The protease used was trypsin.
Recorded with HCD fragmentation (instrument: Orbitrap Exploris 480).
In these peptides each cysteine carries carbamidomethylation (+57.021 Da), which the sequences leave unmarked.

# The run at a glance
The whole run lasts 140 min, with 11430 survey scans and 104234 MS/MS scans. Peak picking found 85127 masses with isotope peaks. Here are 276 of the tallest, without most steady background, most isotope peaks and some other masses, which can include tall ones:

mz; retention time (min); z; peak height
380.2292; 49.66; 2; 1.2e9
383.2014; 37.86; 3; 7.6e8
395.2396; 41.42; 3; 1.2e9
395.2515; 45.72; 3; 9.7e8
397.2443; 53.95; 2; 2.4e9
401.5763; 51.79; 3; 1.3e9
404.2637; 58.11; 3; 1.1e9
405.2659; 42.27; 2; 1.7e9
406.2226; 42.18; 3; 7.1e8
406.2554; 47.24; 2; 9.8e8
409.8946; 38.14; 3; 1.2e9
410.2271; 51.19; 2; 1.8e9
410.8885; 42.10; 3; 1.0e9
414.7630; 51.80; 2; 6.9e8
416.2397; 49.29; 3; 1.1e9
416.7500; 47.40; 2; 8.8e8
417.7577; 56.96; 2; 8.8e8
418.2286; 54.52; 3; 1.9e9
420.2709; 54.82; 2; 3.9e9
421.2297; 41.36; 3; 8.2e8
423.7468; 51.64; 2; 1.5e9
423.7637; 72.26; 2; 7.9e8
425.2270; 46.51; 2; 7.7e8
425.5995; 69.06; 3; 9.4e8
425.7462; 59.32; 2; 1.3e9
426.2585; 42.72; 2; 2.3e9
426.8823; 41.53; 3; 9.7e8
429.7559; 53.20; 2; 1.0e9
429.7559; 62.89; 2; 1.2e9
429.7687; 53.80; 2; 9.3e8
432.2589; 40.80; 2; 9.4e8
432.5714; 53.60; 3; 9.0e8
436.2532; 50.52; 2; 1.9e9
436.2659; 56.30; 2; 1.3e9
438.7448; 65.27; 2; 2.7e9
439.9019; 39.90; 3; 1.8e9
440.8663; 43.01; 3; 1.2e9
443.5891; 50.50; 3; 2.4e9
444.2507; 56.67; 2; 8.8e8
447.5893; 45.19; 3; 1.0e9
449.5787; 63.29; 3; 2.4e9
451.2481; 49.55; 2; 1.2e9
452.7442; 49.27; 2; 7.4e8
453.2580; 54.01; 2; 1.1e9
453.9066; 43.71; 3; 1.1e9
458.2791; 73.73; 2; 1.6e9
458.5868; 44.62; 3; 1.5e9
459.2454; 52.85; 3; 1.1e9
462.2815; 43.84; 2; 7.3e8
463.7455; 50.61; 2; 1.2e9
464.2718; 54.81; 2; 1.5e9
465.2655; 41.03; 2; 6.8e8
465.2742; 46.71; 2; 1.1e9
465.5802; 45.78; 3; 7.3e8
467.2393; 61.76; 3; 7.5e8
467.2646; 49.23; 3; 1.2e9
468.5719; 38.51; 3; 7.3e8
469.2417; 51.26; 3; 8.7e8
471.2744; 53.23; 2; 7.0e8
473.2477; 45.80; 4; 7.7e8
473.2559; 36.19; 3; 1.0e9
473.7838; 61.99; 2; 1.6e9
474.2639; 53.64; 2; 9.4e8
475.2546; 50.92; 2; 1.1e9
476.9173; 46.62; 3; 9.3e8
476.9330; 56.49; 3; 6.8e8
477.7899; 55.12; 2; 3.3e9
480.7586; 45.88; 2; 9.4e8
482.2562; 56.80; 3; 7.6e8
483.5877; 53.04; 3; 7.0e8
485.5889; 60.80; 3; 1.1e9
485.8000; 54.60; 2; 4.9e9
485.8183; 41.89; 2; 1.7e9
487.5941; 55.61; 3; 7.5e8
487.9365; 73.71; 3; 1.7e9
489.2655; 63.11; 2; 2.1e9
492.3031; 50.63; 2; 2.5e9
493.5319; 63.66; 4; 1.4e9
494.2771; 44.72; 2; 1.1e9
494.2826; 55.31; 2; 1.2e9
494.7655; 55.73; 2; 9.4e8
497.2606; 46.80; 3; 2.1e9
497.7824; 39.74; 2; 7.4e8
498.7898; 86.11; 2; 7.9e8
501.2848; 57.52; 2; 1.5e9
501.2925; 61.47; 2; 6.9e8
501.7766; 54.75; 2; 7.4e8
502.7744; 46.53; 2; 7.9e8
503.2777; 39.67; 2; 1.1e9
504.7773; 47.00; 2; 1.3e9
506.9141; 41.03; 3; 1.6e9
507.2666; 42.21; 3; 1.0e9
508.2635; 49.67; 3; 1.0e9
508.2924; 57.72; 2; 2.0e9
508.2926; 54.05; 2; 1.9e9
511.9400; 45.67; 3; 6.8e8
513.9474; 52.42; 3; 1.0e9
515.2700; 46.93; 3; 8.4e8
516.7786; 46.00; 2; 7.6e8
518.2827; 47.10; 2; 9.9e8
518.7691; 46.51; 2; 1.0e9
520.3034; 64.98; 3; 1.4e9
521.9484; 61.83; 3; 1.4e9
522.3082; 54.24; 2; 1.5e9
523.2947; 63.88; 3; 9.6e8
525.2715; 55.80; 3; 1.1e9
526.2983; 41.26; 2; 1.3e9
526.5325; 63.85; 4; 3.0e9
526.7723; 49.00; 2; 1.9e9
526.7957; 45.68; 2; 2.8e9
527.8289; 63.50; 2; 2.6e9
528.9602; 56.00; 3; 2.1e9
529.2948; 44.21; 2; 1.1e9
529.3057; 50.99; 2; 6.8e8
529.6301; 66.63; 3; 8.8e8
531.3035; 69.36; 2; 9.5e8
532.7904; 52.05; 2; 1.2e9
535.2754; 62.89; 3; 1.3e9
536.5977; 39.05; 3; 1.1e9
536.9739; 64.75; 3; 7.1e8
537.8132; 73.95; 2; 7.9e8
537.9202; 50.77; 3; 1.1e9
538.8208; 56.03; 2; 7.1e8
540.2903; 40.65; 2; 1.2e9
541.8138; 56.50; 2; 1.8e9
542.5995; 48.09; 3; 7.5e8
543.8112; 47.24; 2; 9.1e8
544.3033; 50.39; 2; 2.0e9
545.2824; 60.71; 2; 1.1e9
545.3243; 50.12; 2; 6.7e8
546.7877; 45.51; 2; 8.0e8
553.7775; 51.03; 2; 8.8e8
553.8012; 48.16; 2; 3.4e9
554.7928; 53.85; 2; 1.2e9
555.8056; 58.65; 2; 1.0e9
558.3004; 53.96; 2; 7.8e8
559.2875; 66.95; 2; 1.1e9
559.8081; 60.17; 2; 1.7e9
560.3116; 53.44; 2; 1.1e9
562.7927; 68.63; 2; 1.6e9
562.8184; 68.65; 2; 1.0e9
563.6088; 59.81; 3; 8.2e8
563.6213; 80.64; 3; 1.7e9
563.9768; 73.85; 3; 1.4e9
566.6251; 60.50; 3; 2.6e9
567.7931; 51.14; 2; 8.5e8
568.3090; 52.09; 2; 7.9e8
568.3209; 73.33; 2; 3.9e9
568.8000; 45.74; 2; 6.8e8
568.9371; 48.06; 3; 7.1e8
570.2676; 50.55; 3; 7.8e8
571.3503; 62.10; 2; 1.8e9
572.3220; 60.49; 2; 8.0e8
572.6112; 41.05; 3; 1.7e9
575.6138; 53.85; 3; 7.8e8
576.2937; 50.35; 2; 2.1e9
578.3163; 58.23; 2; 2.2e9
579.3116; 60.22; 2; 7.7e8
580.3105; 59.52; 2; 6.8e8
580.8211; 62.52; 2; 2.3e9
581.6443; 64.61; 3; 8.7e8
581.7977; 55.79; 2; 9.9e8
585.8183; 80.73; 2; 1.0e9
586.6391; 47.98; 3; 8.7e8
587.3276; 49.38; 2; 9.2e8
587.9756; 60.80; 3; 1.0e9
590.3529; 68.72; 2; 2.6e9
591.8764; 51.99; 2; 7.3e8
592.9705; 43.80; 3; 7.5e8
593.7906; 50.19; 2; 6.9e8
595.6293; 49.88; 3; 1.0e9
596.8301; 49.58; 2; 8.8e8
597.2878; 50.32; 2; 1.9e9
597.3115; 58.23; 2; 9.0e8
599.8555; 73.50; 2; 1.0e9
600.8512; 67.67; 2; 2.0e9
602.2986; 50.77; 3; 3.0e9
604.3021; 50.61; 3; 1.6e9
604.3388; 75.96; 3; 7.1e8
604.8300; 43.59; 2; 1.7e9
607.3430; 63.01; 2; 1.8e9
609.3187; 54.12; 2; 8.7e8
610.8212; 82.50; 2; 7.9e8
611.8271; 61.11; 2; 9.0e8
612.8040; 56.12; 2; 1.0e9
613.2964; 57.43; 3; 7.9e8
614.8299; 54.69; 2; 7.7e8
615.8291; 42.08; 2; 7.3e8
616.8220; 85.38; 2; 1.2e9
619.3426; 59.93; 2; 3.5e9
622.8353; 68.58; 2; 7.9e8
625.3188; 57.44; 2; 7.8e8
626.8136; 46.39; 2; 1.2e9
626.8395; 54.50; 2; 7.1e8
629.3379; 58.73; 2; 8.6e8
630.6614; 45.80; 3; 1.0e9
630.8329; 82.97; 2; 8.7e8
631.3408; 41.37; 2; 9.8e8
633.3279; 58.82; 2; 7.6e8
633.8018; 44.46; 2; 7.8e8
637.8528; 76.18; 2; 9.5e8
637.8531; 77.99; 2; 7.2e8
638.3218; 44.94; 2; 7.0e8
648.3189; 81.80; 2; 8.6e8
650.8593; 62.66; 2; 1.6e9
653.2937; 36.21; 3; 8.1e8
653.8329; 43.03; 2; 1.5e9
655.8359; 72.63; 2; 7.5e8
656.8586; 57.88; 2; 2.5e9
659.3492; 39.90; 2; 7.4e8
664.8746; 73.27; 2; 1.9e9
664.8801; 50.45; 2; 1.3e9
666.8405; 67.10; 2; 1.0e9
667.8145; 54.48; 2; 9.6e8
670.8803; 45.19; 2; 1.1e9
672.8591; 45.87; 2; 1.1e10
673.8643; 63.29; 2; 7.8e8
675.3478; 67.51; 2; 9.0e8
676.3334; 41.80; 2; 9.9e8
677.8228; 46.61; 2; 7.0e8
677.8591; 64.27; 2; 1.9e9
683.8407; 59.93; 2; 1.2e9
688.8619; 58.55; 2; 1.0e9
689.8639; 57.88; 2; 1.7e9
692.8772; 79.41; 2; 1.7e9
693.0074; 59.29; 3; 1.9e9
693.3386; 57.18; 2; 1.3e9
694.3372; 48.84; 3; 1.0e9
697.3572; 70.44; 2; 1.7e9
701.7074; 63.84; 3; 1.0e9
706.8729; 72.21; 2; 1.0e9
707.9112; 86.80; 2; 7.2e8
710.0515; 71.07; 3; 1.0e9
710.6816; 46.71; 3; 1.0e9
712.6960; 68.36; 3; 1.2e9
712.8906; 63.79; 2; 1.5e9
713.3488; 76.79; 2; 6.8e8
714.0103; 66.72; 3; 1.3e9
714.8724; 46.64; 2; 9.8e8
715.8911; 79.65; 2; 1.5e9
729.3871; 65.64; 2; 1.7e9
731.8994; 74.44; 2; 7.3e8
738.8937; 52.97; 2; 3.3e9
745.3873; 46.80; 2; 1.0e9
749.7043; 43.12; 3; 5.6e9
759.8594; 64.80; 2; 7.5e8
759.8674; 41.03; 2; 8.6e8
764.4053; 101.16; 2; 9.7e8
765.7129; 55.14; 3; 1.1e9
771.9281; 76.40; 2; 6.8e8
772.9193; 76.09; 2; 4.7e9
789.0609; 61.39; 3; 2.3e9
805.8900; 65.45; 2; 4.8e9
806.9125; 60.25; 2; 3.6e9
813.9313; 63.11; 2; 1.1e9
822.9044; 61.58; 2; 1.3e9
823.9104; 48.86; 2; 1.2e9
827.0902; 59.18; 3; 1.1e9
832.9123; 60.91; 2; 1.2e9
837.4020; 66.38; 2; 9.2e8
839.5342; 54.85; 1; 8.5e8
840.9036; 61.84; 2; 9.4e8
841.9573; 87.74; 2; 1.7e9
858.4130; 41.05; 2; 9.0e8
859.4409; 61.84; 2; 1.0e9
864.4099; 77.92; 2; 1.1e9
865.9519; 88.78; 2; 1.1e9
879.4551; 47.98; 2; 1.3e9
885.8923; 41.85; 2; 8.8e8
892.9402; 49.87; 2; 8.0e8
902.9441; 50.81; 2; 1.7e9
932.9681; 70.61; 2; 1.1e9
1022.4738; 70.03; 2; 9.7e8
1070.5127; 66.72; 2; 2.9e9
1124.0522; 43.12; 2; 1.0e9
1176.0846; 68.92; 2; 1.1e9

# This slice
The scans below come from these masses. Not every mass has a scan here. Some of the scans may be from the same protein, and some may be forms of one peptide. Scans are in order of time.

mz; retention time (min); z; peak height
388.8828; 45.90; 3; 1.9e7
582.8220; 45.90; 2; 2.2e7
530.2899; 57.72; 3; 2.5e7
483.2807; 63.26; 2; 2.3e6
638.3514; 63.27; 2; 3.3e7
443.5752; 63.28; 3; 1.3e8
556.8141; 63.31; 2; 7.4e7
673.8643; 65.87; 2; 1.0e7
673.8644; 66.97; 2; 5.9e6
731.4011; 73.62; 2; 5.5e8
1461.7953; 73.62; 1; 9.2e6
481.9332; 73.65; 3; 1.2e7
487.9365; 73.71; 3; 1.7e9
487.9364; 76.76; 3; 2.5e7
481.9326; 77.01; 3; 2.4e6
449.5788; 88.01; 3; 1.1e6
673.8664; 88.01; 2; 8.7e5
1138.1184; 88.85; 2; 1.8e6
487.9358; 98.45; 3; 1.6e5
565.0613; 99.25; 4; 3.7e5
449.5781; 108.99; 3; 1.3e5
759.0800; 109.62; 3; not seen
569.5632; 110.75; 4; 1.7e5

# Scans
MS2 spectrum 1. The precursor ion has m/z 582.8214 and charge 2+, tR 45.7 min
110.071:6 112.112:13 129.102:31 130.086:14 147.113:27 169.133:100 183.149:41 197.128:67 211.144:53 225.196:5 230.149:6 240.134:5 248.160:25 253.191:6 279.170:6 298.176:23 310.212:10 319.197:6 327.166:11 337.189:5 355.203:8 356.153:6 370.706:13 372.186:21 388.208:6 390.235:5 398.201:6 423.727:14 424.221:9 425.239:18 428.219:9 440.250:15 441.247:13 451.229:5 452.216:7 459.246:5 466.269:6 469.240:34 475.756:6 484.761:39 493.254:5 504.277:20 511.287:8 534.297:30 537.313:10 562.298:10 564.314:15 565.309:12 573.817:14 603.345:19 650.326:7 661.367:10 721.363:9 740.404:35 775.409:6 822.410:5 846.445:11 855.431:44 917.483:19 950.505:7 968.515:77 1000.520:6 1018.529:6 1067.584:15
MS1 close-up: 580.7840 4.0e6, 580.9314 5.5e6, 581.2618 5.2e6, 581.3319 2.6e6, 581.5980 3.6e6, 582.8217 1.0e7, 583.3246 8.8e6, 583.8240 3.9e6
Candidates:
  PVLDHVNAATK: almost certain, 99%
Fragment annotation: y1 at 147.113; y2 at 248.160; y3 at 319.197; y4 at 390.235; y5 at 504.277; y6 at 603.345; y7 at 740.404; y7^2 at 370.706; y8 at 855.431; y8^2 at 428.219; y9 at 968.515; y9^2 at 484.761; y10 at 1067.584; y10^2 at 534.297; b2 at 197.128; b3 at 310.212; b4 at 425.239; b5 at 562.298; b6 at 661.367; b7 at 775.409; b7^2 at 388.208; b8 at 846.445; b8^2 at 423.727; b9 at 917.483; b9^2 at 459.246; b10 at 1018.529; y1-18 at 129.102; y1-17 at 130.086; y2-18 at 230.149; y9-18 at 950.505; y9-18^2 at 475.756; b10-18 at 1000.520; a2 at 169.133; parent-18^2 at 573.817; imm(H) at 110.071

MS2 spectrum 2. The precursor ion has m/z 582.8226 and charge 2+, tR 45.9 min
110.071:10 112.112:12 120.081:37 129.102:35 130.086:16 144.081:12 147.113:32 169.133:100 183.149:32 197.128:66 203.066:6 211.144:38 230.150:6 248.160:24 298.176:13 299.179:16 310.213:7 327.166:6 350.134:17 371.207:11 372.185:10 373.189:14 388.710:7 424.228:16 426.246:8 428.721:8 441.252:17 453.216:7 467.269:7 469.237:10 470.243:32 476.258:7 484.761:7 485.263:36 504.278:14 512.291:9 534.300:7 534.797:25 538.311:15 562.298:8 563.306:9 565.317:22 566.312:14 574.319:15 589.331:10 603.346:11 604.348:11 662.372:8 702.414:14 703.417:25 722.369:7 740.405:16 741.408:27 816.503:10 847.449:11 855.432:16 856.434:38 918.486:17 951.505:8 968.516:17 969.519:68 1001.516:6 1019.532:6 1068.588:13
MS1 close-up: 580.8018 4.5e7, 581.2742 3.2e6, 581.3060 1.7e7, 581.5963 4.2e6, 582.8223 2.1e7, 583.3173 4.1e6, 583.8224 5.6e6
The same precursor as scan 1 and at about the same time. The peaks in common include that scan's y2, y5, y6, y7, y8, y9, y9^2 and y10^2.
Candidates:
  PVLDHVNAATK: almost certain, 99%
Fragment annotation: y1 at 147.113; y2 at 248.160; y5 at 504.278; y6 at 603.346; y7 at 740.405; y8 at 855.432; y9 at 968.516; y9^2 at 484.761; y10^2 at 534.300; b2 at 197.128; b3 at 310.213; b5 at 562.298; y1-18 at 129.102; y1-17 at 130.086; y2-18 at 230.150; a2 at 169.133; imm(H) at 110.071

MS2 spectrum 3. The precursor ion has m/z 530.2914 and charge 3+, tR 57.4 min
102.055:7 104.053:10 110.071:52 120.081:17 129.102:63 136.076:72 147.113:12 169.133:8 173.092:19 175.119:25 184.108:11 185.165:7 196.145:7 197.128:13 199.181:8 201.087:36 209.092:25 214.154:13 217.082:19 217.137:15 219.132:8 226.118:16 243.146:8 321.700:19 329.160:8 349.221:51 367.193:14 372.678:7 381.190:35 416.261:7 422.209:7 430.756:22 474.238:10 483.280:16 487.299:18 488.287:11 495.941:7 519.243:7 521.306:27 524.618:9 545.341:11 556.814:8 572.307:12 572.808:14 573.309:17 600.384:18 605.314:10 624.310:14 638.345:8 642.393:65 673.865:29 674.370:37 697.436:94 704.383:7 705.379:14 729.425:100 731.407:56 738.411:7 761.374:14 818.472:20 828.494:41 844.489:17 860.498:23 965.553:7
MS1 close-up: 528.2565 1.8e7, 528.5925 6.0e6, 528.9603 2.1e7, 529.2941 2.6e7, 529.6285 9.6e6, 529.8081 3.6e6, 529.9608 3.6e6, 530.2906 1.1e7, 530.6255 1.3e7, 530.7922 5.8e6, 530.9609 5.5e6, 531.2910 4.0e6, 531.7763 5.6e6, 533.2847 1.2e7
Candidates:
  NKAYFHVSPSIGIR: almost certain, 99%
Fragment annotation: y1 at 175.119; y5 at 545.341; y6 at 642.393; y6^2 at 321.700; y7 at 729.425; y8 at 828.494; y9 at 965.553; y9^2 at 483.280; y10^2 at 556.814; y11^2 at 638.345; y12^2 at 673.865; b2 at 243.146; b5 at 624.310; b6 at 761.374; b6^2 at 381.190; b8^2 at 474.238; b2-17 at 226.118; b6-17^2 at 372.678; b7-17^2 at 422.209; parent-17^3 at 524.618; imm(H) at 110.071; imm(F) at 120.081; imm(Y) at 136.076; y12^2 13C at 674.370

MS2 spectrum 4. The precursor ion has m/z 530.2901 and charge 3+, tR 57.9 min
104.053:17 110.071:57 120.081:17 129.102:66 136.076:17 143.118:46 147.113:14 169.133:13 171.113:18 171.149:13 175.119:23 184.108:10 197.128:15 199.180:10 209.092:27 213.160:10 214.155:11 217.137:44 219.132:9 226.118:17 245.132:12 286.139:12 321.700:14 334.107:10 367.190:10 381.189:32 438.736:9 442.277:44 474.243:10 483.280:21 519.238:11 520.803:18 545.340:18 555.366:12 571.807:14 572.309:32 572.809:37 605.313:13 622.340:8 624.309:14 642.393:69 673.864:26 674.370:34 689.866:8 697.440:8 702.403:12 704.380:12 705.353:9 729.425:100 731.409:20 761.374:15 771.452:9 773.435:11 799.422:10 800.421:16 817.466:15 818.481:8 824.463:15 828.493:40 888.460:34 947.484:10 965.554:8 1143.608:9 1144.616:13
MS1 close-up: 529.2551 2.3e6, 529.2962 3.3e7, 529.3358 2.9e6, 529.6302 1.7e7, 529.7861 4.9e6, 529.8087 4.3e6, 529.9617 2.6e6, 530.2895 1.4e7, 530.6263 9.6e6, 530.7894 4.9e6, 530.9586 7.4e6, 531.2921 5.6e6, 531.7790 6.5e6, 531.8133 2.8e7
The same precursor as scan 3 and at about the same time. Shared peaks include that scan's y5, y6, y6^2, y7, y8, y9, y9^2 and y12^2.
Candidates:
  NKAYFHVSPSIGIR: almost certain, 98%
Fragment annotation: y1 at 175.119; y5 at 545.340; y6 at 642.393; y6^2 at 321.700; y7 at 729.425; y8 at 828.493; y9 at 965.554; y9^2 at 483.280; y12^2 at 673.864; b5 at 624.309; b6 at 761.374; b6^2 at 381.189; b8^2 at 474.243; b2-17 at 226.118; internal AYFH at 519.238; imm(H) at 110.071; imm(F) at 120.081; imm(Y) at 136.076; y12^2 13C at 674.370
Likely interfering peptide: AVDAM(ox)IPIGR, charge 2, m/z 529.79; its peaks: b2 at 171.113; b3 at 286.139; y4 at 442.277; y7 at 773.435; y8 at 888.460

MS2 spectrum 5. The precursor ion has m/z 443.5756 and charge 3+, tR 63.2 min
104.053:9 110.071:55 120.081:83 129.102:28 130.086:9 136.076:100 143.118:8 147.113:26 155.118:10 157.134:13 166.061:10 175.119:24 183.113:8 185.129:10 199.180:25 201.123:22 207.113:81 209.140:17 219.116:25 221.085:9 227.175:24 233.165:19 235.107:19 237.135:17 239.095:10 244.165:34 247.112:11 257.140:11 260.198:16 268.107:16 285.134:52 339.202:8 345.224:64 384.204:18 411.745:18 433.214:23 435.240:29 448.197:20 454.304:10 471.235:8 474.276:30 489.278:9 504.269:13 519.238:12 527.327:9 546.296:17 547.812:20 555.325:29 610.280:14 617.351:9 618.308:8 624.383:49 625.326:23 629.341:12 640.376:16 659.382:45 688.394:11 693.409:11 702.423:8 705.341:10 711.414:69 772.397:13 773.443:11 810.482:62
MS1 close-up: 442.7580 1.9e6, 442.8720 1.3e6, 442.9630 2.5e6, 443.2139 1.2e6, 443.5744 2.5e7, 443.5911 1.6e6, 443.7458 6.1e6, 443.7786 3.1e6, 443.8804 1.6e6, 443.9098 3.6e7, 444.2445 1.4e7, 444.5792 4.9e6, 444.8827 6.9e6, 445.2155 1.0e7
Candidates:
  AYFHVSPS(-h2o)IGIR: highly likely, 85%
Fragment annotation: y1 at 175.119; y3 at 345.224; y5 at 527.327; y6 at 624.383; y7 at 711.414; y8 at 810.482; y9^2 at 474.276; y10^2 at 547.812; y11^2 at 629.341; b2 at 235.107; b4 at 519.238; b5 at 618.308; b6 at 705.341; y7-18 at 693.409; a2 at 207.113; internal S(-h2o)I-28 at 155.118; internal S(-h2o)I at 183.113; internal HV-28 at 209.140; internal HV at 237.135; internal FH-28 at 257.140; internal FH at 285.134; internal FHV at 384.204; internal YFH at 448.197; internal FHVS at 471.235; imm(H) at 110.071; imm(F) at 120.081; imm(Y) at 136.076

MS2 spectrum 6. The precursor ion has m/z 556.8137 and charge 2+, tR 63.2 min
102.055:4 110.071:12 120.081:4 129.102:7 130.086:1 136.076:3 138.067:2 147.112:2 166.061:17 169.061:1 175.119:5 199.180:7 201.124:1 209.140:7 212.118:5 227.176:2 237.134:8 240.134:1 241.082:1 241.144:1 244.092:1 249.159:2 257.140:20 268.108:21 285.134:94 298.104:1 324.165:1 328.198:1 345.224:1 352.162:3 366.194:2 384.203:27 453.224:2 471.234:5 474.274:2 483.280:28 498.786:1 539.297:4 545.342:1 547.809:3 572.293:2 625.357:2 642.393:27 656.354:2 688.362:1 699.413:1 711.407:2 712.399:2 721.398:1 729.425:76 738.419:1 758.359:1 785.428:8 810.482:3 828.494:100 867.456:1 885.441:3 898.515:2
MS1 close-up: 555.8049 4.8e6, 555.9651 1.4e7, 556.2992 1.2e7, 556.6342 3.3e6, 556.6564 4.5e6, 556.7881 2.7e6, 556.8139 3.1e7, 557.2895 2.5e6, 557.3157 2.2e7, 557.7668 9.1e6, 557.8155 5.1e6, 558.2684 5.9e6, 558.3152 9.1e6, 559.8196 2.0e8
Compared with scan 4, the neutral mass is about 476.24 Da lighter. Recurring here: scan 4's y1, y5, y6, y7, y8 and y9^2. Shifted by that mass: scan 4's b6 to 285.134 (b2 here).
Candidates:
  FHVSPSIGIR: almost certain, 99%
Fragment annotation: y1 at 175.119; y3 at 345.224; y5 at 545.342; y6 at 642.393; y7 at 729.425; y8 at 828.494; y9^2 at 483.280; b2 at 285.134; b3 at 384.203; b4 at 471.234; y3-17 at 328.198; y7-17 at 712.399; y8-18 at 810.482; y9-18^2 at 474.274; b3-18 at 366.194; b4-18 at 453.224; a2 at 257.140; parent-18^2 at 547.809; internal SI at 201.124; internal HV-28 at 209.140; internal HV at 237.134; internal HVS at 324.165; imm(H) at 110.071; imm(F) at 120.081

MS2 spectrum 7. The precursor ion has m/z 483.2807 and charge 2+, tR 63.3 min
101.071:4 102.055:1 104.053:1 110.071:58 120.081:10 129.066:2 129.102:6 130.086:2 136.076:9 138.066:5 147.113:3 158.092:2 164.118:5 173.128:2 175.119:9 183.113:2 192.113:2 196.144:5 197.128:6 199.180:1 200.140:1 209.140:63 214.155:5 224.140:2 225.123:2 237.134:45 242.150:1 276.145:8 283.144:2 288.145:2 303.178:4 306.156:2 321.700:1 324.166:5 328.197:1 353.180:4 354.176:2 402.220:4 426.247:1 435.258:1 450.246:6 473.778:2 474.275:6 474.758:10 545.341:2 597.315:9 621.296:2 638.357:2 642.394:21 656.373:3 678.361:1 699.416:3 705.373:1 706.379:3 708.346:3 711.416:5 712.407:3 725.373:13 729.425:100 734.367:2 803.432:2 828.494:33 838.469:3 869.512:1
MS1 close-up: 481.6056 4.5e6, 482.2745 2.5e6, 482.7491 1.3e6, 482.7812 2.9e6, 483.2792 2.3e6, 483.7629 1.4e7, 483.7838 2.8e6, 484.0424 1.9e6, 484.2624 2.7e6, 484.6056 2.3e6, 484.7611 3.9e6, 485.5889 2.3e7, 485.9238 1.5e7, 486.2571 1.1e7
Relative to scan 6, the neutral mass is about 147.07 Da lighter. The peaks in common include that scan's y1, y5, y6, y7 and y8. Moved by the same mass: scan 6's b3 to 237.134 (b2 here), b4 to 324.166 (b3 here).
Candidates:
  HVSPSIGIR: almost certain, 99%
Fragment annotation: y1 at 175.119; y5 at 545.341; y6 at 642.394; y6^2 at 321.700; y7 at 729.425; y8 at 828.494; b2 at 237.134; b3 at 324.166; b7 at 678.361; y1-17 at 158.092; y3-17 at 328.197; y7-18 at 711.416; b3-18 at 306.156; a2 at 209.140; parent-18^2 at 474.275; imm(H) at 110.071

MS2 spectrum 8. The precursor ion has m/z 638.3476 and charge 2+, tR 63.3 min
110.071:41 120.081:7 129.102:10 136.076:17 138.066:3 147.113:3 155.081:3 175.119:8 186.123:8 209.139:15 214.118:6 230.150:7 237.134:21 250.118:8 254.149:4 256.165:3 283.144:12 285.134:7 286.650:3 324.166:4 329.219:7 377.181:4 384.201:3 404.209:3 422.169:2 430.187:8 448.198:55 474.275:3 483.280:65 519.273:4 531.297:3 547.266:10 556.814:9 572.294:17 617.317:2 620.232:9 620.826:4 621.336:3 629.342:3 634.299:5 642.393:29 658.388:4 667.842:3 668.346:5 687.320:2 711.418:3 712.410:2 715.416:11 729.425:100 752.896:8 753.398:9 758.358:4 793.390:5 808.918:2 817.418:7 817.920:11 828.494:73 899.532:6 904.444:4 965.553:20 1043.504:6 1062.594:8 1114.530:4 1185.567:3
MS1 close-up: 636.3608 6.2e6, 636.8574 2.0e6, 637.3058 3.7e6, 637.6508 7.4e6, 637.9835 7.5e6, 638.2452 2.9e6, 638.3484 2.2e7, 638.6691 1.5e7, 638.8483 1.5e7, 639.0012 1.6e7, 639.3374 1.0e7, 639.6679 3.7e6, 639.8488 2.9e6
Compared with scan 6, the neutral mass is about 163.07 Da heavier. The peaks in common include that scan's y1, y6, y7, y8 and y9^2. Moved by the same mass: scan 6's b2 to 448.198 (b3 here), b3 to 547.266 (b4 here), b4 to 634.299 (b5 here).
Candidates:
  YFHVSPSIGIR: almost certain, 99%
Fragment annotation: y1 at 175.119; y6 at 642.393; y7 at 729.425; y8 at 828.494; y9 at 965.553; y9^2 at 483.280; y10^2 at 556.814; b3 at 448.198; b4 at 547.266; b5 at 634.299; y7-18 at 711.418; y9-18^2 at 474.275; b3-18 at 430.187; a2 at 283.144; a4 at 519.273; parent-18^2 at 629.342; internal HV-28 at 209.139; internal HV at 237.134; internal FH at 285.134; internal HVS at 324.166; internal FHV at 384.201; imm(H) at 110.071; imm(F) at 120.081; imm(Y) at 136.076

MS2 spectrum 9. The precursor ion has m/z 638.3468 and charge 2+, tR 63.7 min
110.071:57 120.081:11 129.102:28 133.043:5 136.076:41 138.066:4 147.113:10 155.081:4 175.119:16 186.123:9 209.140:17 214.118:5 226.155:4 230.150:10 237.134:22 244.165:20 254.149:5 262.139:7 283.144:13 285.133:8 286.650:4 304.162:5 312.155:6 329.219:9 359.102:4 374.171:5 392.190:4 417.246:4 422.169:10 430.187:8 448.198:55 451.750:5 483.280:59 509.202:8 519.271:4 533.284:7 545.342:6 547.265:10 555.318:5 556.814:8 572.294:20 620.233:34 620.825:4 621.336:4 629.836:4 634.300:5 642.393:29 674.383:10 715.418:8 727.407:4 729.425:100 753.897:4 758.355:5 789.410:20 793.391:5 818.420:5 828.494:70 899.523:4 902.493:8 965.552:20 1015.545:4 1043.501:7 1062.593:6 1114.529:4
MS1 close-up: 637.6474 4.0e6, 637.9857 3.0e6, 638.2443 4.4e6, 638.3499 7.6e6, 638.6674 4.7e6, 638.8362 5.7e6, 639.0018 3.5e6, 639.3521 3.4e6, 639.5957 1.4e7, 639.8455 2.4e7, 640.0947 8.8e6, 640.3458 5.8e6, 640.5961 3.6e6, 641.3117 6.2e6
Same precursor as scan 8 and at about the same time. Recurring here: that scan's b5, y1, y6, y7, y8, y9, y9^2 and y10^2.
Candidates:
  YFHVSPSIGIR: almost certain, 99%
Fragment annotation: y1 at 175.119; y5 at 545.342; y6 at 642.393; y7 at 729.425; y8 at 828.494; y9 at 965.552; y9^2 at 483.280; y10^2 at 556.814; b3 at 448.198; b4 at 547.265; b5 at 634.300; b3-18 at 430.187; a2 at 283.144; a4 at 519.271; parent-17^2 at 629.836; internal HV-28 at 209.140; internal HV at 237.134; internal FH at 285.133; imm(H) at 110.071; imm(F) at 120.081; imm(Y) at 136.076

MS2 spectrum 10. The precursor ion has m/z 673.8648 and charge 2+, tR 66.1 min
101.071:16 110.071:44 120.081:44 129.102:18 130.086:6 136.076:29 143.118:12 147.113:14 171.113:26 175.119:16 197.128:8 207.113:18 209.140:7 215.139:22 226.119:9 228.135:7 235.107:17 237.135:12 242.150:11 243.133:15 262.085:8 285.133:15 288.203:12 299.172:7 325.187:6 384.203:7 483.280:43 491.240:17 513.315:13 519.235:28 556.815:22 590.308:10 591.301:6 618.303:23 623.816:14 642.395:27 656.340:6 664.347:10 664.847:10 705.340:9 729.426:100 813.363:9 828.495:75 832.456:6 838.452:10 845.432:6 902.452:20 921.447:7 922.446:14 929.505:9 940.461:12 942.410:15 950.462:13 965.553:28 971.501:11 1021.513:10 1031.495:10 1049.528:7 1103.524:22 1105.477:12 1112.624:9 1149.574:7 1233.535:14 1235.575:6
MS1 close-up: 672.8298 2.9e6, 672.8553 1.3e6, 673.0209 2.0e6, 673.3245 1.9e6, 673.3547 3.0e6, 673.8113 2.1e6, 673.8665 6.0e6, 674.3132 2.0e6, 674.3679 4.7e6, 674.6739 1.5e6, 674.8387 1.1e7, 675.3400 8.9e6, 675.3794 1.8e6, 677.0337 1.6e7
Relative to scan 5, this peptide measures about 18.01 Da heavier. Shared peaks include that scan's b2, b4, b5, b6 and y1. Moved by the same mass, divided by the ion's charge: scan 5's y6 to 642.395, y7 to 729.426, y8 to 828.495, y9^2 to 483.280, y10^2 to 556.815.
Candidates:
  AYFHVSPSIGIR: almost certain, 99%
Fragment annotation: y1 at 175.119; y2 at 288.203; y6 at 642.395; y7 at 729.426; y8 at 828.495; y9 at 965.553; y9^2 at 483.280; y10 at 1112.624; y10^2 at 556.815; b2 at 235.107; b4 at 519.235; b5 at 618.303; b6 at 705.340; a2 at 207.113; a4 at 491.240; a5 at 590.308; internal HV-28 at 209.140; internal HV at 237.135; internal FH at 285.133; internal FHV at 384.203; imm(H) at 110.071; imm(F) at 120.081; imm(Y) at 136.076
Likely interfering peptide: IGFEGGQM(ox)PIQR, charge 2, m/z 674.84; its peaks: b2 at 171.113; y4 at 513.315; y7 at 845.432; y8 at 902.452; y9 at 1031.495

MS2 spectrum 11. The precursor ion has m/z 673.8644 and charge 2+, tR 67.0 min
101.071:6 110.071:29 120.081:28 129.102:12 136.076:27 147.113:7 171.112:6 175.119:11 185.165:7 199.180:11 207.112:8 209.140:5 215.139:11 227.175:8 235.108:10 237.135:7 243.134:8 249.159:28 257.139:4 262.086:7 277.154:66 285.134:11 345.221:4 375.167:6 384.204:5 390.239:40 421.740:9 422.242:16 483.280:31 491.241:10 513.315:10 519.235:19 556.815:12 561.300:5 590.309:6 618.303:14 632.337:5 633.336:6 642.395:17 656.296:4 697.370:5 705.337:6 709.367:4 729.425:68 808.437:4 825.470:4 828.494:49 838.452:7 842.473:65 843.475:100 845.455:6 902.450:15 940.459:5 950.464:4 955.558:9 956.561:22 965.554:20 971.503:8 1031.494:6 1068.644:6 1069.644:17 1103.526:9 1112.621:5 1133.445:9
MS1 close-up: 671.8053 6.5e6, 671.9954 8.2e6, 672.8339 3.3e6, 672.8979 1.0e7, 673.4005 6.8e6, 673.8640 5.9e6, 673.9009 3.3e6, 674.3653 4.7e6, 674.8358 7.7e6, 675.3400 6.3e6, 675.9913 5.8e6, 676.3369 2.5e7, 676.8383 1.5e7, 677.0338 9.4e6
The same precursor as scan 10. Shared peaks include scan 10's y1, y6, y7, y8, y9, y9^2, y10 and y10^2.
Candidates:
  AYFHVSPSIGIR: almost certain, 99%
Fragment annotation: y1 at 175.119; y3 at 345.221; y6 at 642.395; y7 at 729.425; y8 at 828.494; y9 at 965.554; y9^2 at 483.280; y10 at 1112.621; y10^2 at 556.815; b2 at 235.108; b4 at 519.235; b5 at 618.303; b6 at 705.337; a2 at 207.112; a4 at 491.241; a5 at 590.309; internal FHV at 384.204; imm(H) at 110.071; imm(F) at 120.081; imm(Y) at 136.076
Likely interfering peptide: YLIIPLAGGKGDK, charge 2, m/z 672.90; its peaks: y1 at 147.113; b2 at 277.154; b3 at 390.239; y6 at 561.300; y7 at 632.337; y9 at 842.473; y10 at 955.558; y11 at 1068.644

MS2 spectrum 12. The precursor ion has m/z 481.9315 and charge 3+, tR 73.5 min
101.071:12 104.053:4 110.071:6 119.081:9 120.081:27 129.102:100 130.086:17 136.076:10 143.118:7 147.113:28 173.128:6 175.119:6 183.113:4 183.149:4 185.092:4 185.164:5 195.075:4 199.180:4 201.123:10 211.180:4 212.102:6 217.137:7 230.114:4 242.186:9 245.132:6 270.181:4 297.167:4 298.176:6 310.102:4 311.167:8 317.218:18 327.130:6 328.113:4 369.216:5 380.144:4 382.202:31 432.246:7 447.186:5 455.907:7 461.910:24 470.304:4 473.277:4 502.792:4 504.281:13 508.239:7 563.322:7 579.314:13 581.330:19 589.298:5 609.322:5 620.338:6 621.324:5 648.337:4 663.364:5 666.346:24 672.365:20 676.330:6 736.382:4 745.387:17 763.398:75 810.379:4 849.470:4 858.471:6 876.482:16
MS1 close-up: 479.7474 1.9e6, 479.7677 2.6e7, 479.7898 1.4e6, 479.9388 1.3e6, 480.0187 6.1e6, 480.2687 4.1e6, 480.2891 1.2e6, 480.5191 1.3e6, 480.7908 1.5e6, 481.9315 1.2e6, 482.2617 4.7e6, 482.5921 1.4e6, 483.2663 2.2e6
Candidates:
  TQD(-h2o)IKLPSFDGLK: about even, 45%
  T(-h2o)QDIKLPSFDGLK: about even, 40%
Positional isomers that this scan does not fully resolve.
Fragment annotation (top candidate): y1 at 147.113; y3 at 317.218; y4 at 432.246; y5 at 579.314; y6 at 666.346; y7 at 763.398; y7^2 at 382.202; y8 at 876.482; y9^2 at 502.792; b2 at 230.114; b3 at 327.130; y1-18 at 129.102; y1-17 at 130.086; y2-18 at 242.186; y6-18 at 648.337; y7-18 at 745.387; y8-18 at 858.471; y12-17^2 at 663.364; b2-18 at 212.102; b3-17 at 310.102; internal PS at 185.092; internal LPS at 298.176; internal PSFD at 447.186; imm(Q) at 101.071; imm(F) at 120.081

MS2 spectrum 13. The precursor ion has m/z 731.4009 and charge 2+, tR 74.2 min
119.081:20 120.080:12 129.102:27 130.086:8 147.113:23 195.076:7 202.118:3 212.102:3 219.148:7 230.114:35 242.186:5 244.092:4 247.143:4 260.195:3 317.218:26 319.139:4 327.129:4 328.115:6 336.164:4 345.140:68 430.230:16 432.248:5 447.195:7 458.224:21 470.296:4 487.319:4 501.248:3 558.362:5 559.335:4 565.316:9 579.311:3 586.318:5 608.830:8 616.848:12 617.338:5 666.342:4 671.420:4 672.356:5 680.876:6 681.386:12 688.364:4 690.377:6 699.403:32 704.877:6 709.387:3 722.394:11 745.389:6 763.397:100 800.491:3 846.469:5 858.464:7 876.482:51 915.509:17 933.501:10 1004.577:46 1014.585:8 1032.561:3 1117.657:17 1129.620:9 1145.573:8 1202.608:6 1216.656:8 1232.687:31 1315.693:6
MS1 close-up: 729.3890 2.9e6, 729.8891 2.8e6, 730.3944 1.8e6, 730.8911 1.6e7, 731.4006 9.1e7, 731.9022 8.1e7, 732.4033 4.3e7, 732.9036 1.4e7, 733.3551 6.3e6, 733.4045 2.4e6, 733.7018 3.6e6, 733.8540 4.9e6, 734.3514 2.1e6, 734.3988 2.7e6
Candidates:
  TQDIKLPSFDGLK: almost certain, 99%
Fragment annotation: y1 at 147.113; y2 at 260.195; y3 at 317.218; y4 at 432.248; y5 at 579.311; y6 at 666.342; y7 at 763.397; y8 at 876.482; y9 at 1004.577; y10 at 1117.657; y10^2 at 559.335; y11 at 1232.687; y11^2 at 616.848; y12^2 at 680.876; b2 at 230.114; b3 at 345.140; b4 at 458.224; b5 at 586.318; b6 at 699.403; b10 at 1145.573; b11 at 1202.608; b12 at 1315.693; y1-18 at 129.102; y1-17 at 130.086; y2-18 at 242.186; y7-18 at 745.389; y8-18 at 858.464; y8-17^2 at 430.230; b2-18 at 212.102; b3-18 at 327.129; b3-17 at 328.115; b6-18 at 681.386; a2 at 202.118; parent-18^2 at 722.394; internal QD at 244.092; internal DIKL at 470.296; imm(F) at 120.080
Likely interfering peptide: FVSPVSGVVTSVER, charge 2, m/z 731.90; its peaks: b2 at 247.143; y6 at 690.377; y8 at 846.469; y9 at 933.501; y10 at 1032.561; y11 at 1129.620; y12 at 1216.656

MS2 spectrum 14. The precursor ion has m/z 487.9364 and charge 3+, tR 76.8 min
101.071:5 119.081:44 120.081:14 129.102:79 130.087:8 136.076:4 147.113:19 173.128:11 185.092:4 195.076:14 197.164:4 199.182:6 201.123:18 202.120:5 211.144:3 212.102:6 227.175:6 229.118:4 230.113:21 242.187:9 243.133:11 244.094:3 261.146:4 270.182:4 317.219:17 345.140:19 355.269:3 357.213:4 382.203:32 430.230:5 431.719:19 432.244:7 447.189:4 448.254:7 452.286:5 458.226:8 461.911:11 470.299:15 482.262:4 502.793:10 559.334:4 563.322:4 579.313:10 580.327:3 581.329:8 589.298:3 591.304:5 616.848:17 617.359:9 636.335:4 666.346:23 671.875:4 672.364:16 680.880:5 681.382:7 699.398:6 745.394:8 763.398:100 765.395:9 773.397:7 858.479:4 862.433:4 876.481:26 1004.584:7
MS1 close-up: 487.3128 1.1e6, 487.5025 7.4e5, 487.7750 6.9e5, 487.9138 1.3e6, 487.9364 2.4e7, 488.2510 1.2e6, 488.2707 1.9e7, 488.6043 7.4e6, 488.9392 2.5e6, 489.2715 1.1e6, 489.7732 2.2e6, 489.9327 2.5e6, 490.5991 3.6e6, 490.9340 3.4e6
Same neutral mass as scan 13, at another charge, but 3 min later. Recurring here: scan 13's y5, y6, y7, y8, y9, y10^2, y11^2 and y12^2.
Candidates:
  TQDIKLPSFDGLK: almost certain, 99%
Fragment annotation: y1 at 147.113; y3 at 317.219; y4 at 432.244; y5 at 579.313; y6 at 666.346; y7 at 763.398; y7^2 at 382.203; y8 at 876.481; y9 at 1004.584; y9^2 at 502.793; y10^2 at 559.334; y11^2 at 616.848; y12^2 at 680.880; b2 at 230.113; b3 at 345.140; b4 at 458.226; b6 at 699.398; y1-18 at 129.102; y1-17 at 130.087; y2-18 at 242.187; y7-18 at 745.394; y8-18 at 858.479; y8-17^2 at 430.230; y12-18^2 at 671.875; y12-17^2 at 672.364; b2-18 at 212.102; a2 at 202.120; parent-17^3 at 482.262; internal PS at 185.092; internal DI-28 at 201.123; internal LP at 211.144; internal DI at 229.118; internal QD at 244.094; internal IKL at 355.269; internal DIK at 357.213; internal PSFD at 447.189; internal DIKL at 470.299; imm(Q) at 101.071; imm(F) at 120.081; y12^2 13C at 681.382

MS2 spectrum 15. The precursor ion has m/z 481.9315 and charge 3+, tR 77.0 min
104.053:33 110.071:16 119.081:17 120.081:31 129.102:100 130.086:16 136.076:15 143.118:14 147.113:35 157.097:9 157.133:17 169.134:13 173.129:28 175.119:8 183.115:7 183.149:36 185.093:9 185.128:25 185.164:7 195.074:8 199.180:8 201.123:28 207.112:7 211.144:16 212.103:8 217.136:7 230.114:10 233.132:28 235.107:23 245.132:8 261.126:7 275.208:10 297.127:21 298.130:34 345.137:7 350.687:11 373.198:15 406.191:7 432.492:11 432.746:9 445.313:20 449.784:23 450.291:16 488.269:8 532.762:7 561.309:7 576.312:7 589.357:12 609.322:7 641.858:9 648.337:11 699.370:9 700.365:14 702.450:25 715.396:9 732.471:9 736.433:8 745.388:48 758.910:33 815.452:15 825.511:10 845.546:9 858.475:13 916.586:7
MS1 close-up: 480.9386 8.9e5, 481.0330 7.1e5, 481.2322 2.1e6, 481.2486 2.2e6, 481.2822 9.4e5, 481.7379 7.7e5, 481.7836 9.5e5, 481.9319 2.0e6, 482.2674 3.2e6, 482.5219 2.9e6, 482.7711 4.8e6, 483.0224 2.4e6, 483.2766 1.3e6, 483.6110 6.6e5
Relative to scan 13, this peptide measures about 18.01 Da lighter. The peaks in common include scan 13's b2, b3 and y1. Moved by the same mass: scan 13's y5 to 561.309, y6 to 648.337, y7 to 745.388, y8 to 858.475.
Candidates:
  TQDIKLPSFD(-h2o)GLK: more likely than not, 75%
  TQDIKLPS(-h2o)FDGLK: less likely, 10%
Positional isomers that this scan does not fully resolve.
Fragment annotation (top candidate): y1 at 147.113; y5 at 561.309; y6 at 648.337; y7 at 745.388; y7^2 at 373.198; y8 at 858.475; b2 at 230.114; b3 at 345.137; y1-18 at 129.102; y1-17 at 130.086; b2-18 at 212.103; imm(F) at 120.081

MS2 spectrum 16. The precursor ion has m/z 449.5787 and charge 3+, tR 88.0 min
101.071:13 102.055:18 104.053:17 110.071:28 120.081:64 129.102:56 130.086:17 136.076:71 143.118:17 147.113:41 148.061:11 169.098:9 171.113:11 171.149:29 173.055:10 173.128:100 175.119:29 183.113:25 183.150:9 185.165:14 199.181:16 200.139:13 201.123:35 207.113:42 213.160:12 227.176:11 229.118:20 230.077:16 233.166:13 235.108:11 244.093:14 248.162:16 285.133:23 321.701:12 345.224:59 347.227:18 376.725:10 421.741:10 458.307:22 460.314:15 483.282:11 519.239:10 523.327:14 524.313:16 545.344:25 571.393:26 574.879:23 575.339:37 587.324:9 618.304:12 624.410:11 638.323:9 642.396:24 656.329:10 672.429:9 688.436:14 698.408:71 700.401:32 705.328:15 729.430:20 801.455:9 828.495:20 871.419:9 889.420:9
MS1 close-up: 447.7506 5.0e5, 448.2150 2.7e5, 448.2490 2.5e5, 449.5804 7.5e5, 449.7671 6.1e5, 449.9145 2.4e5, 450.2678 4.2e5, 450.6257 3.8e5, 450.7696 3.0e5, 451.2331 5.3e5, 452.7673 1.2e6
Same neutral mass as scan 11, in a different charge state, but 21 min later. The peaks in common include that scan's b5, b6, y1, y3, y6, y7, y8 and y9^2.
Candidates:
  AYFHVSPSIGIR: almost certain, 99%
Fragment annotation: y1 at 175.119; y3 at 345.224; y4 at 458.307; y5 at 545.344; y6 at 642.396; y6^2 at 321.701; y7 at 729.430; y8 at 828.495; y9^2 at 483.282; b2 at 235.108; b4 at 519.239; b5 at 618.304; b6 at 705.328; b8 at 889.420; b8-18 at 871.419; a2 at 207.113; imm(H) at 110.071; imm(F) at 120.081; imm(Y) at 136.076

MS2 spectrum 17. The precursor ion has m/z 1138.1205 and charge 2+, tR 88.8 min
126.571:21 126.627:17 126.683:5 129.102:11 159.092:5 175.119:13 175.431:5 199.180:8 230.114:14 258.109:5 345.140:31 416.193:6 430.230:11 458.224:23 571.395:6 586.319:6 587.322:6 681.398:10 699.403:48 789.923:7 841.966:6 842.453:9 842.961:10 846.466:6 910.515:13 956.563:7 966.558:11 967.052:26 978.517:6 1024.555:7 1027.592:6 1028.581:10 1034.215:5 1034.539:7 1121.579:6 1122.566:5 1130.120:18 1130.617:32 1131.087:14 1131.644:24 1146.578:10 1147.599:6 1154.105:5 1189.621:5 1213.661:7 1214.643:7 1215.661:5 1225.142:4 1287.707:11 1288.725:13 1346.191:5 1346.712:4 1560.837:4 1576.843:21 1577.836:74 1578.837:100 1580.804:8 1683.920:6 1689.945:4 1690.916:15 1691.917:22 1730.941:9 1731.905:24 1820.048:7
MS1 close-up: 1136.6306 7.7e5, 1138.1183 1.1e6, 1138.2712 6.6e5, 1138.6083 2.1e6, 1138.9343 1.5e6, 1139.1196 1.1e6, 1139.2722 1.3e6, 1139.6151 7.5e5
Against scan 14, this peptide measures about 813.44 Da heavier. The peaks in common include scan 14's b2, b3, b4 and b6. Shifted by that mass: that scan's y7 to 1576.843 (y14 here).
Candidates:
  TQDIKLPSFDGLKSENIITR: highly likely, 90%
Fragment annotation: y1 at 175.119; y14 at 1576.843; b2 at 230.114; b3 at 345.140; b4 at 458.224; b5 at 586.319; b6 at 699.403; b6-18 at 681.398; a4 at 430.230

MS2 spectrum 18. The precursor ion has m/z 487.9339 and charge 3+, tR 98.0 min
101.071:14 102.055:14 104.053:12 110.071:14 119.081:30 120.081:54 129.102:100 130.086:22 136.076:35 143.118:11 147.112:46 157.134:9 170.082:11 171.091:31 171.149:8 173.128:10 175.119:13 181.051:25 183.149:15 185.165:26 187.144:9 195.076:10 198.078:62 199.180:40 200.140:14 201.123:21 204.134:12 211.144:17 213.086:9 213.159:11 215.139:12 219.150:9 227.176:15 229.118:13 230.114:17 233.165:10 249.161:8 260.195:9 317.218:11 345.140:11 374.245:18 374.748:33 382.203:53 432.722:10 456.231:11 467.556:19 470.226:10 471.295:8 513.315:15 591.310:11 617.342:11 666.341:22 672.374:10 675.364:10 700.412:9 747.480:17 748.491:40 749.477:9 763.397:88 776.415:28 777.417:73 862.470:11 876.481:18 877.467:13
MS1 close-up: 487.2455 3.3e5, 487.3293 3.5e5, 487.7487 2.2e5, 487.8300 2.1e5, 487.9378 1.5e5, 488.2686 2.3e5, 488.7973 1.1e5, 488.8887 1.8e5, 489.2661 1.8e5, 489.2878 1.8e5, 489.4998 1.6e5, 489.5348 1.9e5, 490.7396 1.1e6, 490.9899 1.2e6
Same neutral mass as scan 13, at another charge, but 24 min later. The peaks in common include scan 13's b2, b3, y1, y2, y3, y6, y7 and y8.
Candidates:
  TQDIKLPSFDGLK: highly likely, 90%
Fragment annotation: y1 at 147.112; y2 at 260.195; y3 at 317.218; y6 at 666.341; y7 at 763.397; y7^2 at 382.203; y8 at 876.481; b2 at 230.114; b3 at 345.140; y1-18 at 129.102; y1-17 at 130.086; b2-17 at 213.086; imm(Q) at 101.071; imm(F) at 120.081

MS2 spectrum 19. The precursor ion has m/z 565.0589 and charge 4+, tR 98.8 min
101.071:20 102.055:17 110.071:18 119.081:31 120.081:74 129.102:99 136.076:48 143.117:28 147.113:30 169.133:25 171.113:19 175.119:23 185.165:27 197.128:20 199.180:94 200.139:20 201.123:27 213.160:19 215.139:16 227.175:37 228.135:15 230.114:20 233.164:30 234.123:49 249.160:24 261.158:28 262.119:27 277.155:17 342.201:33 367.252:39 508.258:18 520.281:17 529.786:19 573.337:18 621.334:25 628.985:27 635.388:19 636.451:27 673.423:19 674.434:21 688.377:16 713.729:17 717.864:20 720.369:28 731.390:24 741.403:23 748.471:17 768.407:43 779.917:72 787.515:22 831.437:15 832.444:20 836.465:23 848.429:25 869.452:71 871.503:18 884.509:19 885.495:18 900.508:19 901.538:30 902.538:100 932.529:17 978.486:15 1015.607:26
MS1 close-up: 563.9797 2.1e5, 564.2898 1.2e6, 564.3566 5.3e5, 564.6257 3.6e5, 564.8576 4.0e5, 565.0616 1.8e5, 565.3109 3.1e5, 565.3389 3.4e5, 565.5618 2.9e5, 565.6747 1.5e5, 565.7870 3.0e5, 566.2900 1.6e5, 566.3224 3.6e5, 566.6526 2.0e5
Candidates:
  TQDIKLPSFD(-h2o)GLKSENIITR: less likely, 20%
  TQDIKLPS(-h2o)FDGLKSENIITR: less likely, 10%
Positional isomers that this scan does not fully resolve.
Fragment annotation (top candidate): y1 at 175.119; y7 at 832.444; y13^2 at 731.390; y14^2 at 779.917; y14^3 at 520.281; y15^2 at 836.465; y16^2 at 900.508; b2 at 230.114; b16-18^2 at 869.452; imm(Q) at 101.071; imm(E) at 102.055; imm(F) at 120.081

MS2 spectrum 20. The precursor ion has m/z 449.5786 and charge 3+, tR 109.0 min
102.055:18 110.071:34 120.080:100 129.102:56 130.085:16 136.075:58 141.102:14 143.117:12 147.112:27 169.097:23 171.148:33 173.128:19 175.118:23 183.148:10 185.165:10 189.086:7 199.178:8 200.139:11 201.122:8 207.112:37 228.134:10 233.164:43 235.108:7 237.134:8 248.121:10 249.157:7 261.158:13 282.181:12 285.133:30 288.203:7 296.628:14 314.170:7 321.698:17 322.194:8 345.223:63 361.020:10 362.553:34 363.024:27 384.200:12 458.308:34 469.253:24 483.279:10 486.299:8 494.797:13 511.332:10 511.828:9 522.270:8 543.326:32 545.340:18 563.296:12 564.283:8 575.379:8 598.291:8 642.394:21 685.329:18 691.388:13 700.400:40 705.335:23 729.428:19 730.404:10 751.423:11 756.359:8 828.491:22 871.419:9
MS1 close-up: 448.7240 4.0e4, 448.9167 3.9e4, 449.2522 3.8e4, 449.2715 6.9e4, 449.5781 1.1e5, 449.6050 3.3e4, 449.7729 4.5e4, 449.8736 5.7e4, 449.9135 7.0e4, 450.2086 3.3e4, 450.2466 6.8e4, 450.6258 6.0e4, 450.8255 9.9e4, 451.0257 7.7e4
The same neutral mass as scan 11, in a different charge state, but 42 min later. The peaks in common include scan 11's b2, b6, y1, y3, y6, y7, y8 and y9^2.
Candidates:
  AYFHVSPSIGIR: almost certain, 99%
Fragment annotation: y1 at 175.118; y2 at 288.203; y3 at 345.223; y4 at 458.308; y5 at 545.340; y6 at 642.394; y6^2 at 321.698; y7 at 729.428; y8 at 828.491; y9^2 at 483.279; b2 at 235.108; b6 at 705.335; a2 at 207.112; internal FHV at 384.200; imm(H) at 110.071; imm(F) at 120.080; imm(Y) at 136.075

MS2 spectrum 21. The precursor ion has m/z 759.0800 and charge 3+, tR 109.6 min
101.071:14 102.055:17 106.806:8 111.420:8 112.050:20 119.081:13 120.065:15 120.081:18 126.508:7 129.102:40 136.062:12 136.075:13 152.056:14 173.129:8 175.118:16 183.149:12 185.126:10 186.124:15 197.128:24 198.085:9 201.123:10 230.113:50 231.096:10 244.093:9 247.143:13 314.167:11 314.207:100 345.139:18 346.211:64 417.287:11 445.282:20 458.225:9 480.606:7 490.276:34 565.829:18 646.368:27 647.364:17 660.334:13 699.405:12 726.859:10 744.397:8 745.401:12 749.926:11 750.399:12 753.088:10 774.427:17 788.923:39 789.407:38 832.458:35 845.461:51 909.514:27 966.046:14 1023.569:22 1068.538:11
The same neutral mass as scan 17, at another charge, but 21 min later. Recurring here: that scan's b2, b3, b4, b6 and y1.
Candidates:
  TQDIKLPSFDGLKSENIITR: highly likely, 90%
Fragment annotation: y1 at 175.118; y7 at 832.458; y10^2 at 565.829; y14^2 at 788.923; y15^2 at 845.461; y16^2 at 909.514; y17^2 at 966.046; y18^2 at 1023.569; b2 at 230.113; b3 at 345.139; b4 at 458.225; b6 at 699.405; y3-18^2 at 186.124; parent-18^3 at 753.088; imm(Q) at 101.071; imm(E) at 102.055; imm(F) at 120.081

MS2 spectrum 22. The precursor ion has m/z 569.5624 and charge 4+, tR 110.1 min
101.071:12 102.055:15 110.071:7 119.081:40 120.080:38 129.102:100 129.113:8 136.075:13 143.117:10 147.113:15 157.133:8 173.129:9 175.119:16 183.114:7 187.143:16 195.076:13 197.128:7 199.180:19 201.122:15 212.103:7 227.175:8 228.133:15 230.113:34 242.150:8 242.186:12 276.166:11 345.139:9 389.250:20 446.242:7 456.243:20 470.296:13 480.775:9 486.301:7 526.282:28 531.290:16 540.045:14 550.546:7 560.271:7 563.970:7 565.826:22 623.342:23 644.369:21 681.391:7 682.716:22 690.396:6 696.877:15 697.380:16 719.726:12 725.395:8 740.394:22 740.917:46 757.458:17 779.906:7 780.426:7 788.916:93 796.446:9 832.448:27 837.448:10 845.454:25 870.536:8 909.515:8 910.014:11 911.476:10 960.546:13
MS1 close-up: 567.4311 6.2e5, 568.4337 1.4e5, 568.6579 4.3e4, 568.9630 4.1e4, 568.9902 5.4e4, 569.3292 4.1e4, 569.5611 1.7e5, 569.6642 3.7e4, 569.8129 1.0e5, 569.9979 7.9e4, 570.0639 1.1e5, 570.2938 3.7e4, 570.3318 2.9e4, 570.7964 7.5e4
The same neutral mass as scan 21, in a different charge state and at about the same time. The peaks in common include that scan's b2, b3, y1, y7, y10^2, y14^2, y15^2 and y16^2.
Candidates:
  TQDIKLPSFDGLKSENIITR: almost certain, 99%
Fragment annotation: y1 at 175.119; y2 at 276.166; y3 at 389.250; y7 at 832.448; y8 at 960.546; y8^2 at 480.775; y10^2 at 565.826; y11^2 at 623.342; y12^2 at 696.877; y13^2 at 740.394; y14^2 at 788.916; y14^3 at 526.282; y15^2 at 845.454; y15^3 at 563.970; y16^2 at 909.515; y17^3 at 644.369; y18^3 at 682.716; y19^3 at 725.395; b2 at 230.113; b3 at 345.139; b7 at 796.446; y14-18^2 at 779.906; b2-18 at 212.103; b6-18 at 681.391; internal II-28 at 199.180; internal II at 227.175; internal NI at 228.133; internal IK at 242.186; internal DIKL at 470.296; imm(Q) at 101.071; imm(E) at 102.055; imm(F) at 120.080; imm(R) at 129.113; y12^2 13C at 697.380; y16^2 13C at 910.014

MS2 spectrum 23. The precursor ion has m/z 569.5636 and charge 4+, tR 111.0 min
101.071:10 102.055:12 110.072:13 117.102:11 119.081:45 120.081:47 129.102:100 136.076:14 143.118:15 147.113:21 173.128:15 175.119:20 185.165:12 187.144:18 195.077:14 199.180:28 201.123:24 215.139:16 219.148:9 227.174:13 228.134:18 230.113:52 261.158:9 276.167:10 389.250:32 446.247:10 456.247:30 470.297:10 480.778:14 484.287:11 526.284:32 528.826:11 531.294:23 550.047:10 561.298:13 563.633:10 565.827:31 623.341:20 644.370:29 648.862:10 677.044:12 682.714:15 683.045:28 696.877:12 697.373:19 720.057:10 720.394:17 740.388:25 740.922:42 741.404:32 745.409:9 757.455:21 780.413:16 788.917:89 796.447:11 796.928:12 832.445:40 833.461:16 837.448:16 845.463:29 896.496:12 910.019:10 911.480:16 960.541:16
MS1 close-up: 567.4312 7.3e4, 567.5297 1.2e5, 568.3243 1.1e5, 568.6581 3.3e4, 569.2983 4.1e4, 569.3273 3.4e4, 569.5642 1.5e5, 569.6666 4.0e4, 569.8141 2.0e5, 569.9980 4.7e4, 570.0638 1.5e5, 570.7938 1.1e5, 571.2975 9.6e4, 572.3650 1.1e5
The same precursor as scan 22. The peaks in common include that scan's y11^2, y12^2, y13^2, y14^2, y14^3, y15^2, y17^3 and y18^3.
Candidates:
  TQDIKLPSFDGLKSENIITR: almost certain, 99%
Fragment annotation: y1 at 175.119; y2 at 276.167; y3 at 389.250; y6 at 745.409; y7 at 832.445; y8 at 960.541; y8^2 at 480.778; y10^2 at 565.827; y11^2 at 623.341; y12^2 at 696.877; y13^2 at 740.388; y14^2 at 788.917; y14^3 at 526.284; y15^2 at 845.463; y17^3 at 644.370; y18^3 at 682.714; b2 at 230.113; b7 at 796.447; y14-17^2 at 780.413; internal IT-28 at 187.144; internal II-28 at 199.180; internal IT at 215.139; internal II at 227.174; internal NI at 228.134; internal DIKL at 470.297; imm(Q) at 101.071; imm(E) at 102.055; imm(F) at 120.081; y18^3 13C at 683.045; y12^2 13C at 697.373

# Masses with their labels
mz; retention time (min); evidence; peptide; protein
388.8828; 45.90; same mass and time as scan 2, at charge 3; PVLDHVNAATK; Cell surface protein (A0AAQ0LIL2)
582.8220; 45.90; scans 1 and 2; PVLDHVNAATK; Cell surface protein (A0AAQ0LIL2)
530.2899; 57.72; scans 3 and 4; NKAYFHVSPSIGIR; Cell surface protein (A0AAQ0LIL2)
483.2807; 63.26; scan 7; HVSPSIGIR; Cell surface protein (A0AAQ0LIL2)
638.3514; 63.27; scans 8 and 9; YFHVSPSIGIR; Cell surface protein (A0AAQ0LIL2)
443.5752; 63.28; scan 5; AYFHVSPS(-h2o)IGIR; Cell surface protein (A0AAQ0LIL2)
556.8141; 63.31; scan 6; FHVSPSIGIR; Cell surface protein (A0AAQ0LIL2)
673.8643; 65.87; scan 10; AYFHVSPSIGIR; Cell surface protein (A0AAQ0LIL2)
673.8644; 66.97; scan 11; AYFHVSPSIGIR; Cell surface protein (A0AAQ0LIL2)
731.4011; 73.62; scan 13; TQDIKLPSFDGLK; Cell surface protein (A0AAQ0LIL2)
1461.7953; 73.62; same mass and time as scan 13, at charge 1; TQDIKLPSFDGLK; Cell surface protein (A0AAQ0LIL2)
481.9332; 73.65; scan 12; TQD(-h2o)IKLPSFDGLK (site uncertain); Cell surface protein (A0AAQ0LIL2)
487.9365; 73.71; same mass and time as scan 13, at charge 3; TQDIKLPSFDGLK; Cell surface protein (A0AAQ0LIL2)
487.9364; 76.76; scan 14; TQDIKLPSFDGLK; Cell surface protein (A0AAQ0LIL2)
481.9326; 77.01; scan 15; TQDIKLPSFD(-h2o)GLK (site uncertain); Cell surface protein (A0AAQ0LIL2)
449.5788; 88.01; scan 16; AYFHVSPSIGIR; Cell surface protein (A0AAQ0LIL2)
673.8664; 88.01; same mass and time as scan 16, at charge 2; AYFHVSPSIGIR; Cell surface protein (A0AAQ0LIL2)
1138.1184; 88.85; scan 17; TQDIKLPSFDGLKSENIITR; Cell surface protein (A0AAQ0LIL2)
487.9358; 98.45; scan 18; TQDIKLPSFDGLK; Cell surface protein (A0AAQ0LIL2)
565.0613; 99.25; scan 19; TQDIKLPSFD(-h2o)GLKSENIITR (only a guess); Cell surface protein (A0AAQ0LIL2), if the peptide is right
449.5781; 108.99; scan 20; AYFHVSPSIGIR; Cell surface protein (A0AAQ0LIL2)
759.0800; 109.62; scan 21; TQDIKLPSFDGLKSENIITR; Cell surface protein (A0AAQ0LIL2)
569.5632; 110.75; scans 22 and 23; TQDIKLPSFDGLKSENIITR; Cell surface protein (A0AAQ0LIL2)

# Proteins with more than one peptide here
- Scans 1, 2, 3, 4, 5, 6, 7, 8, 9, 10, 11, 12, 13, 14, 15, 16, 17, 18, 20, 21, 22 and 23: 8 peptides of Cell surface protein (DWX27_23740, A0AAQ0LIL2, Bacteroides intestinalis). These scans cover residues 211-221 and 230-263 of its 1050 residues. Scan 19 may belong here too.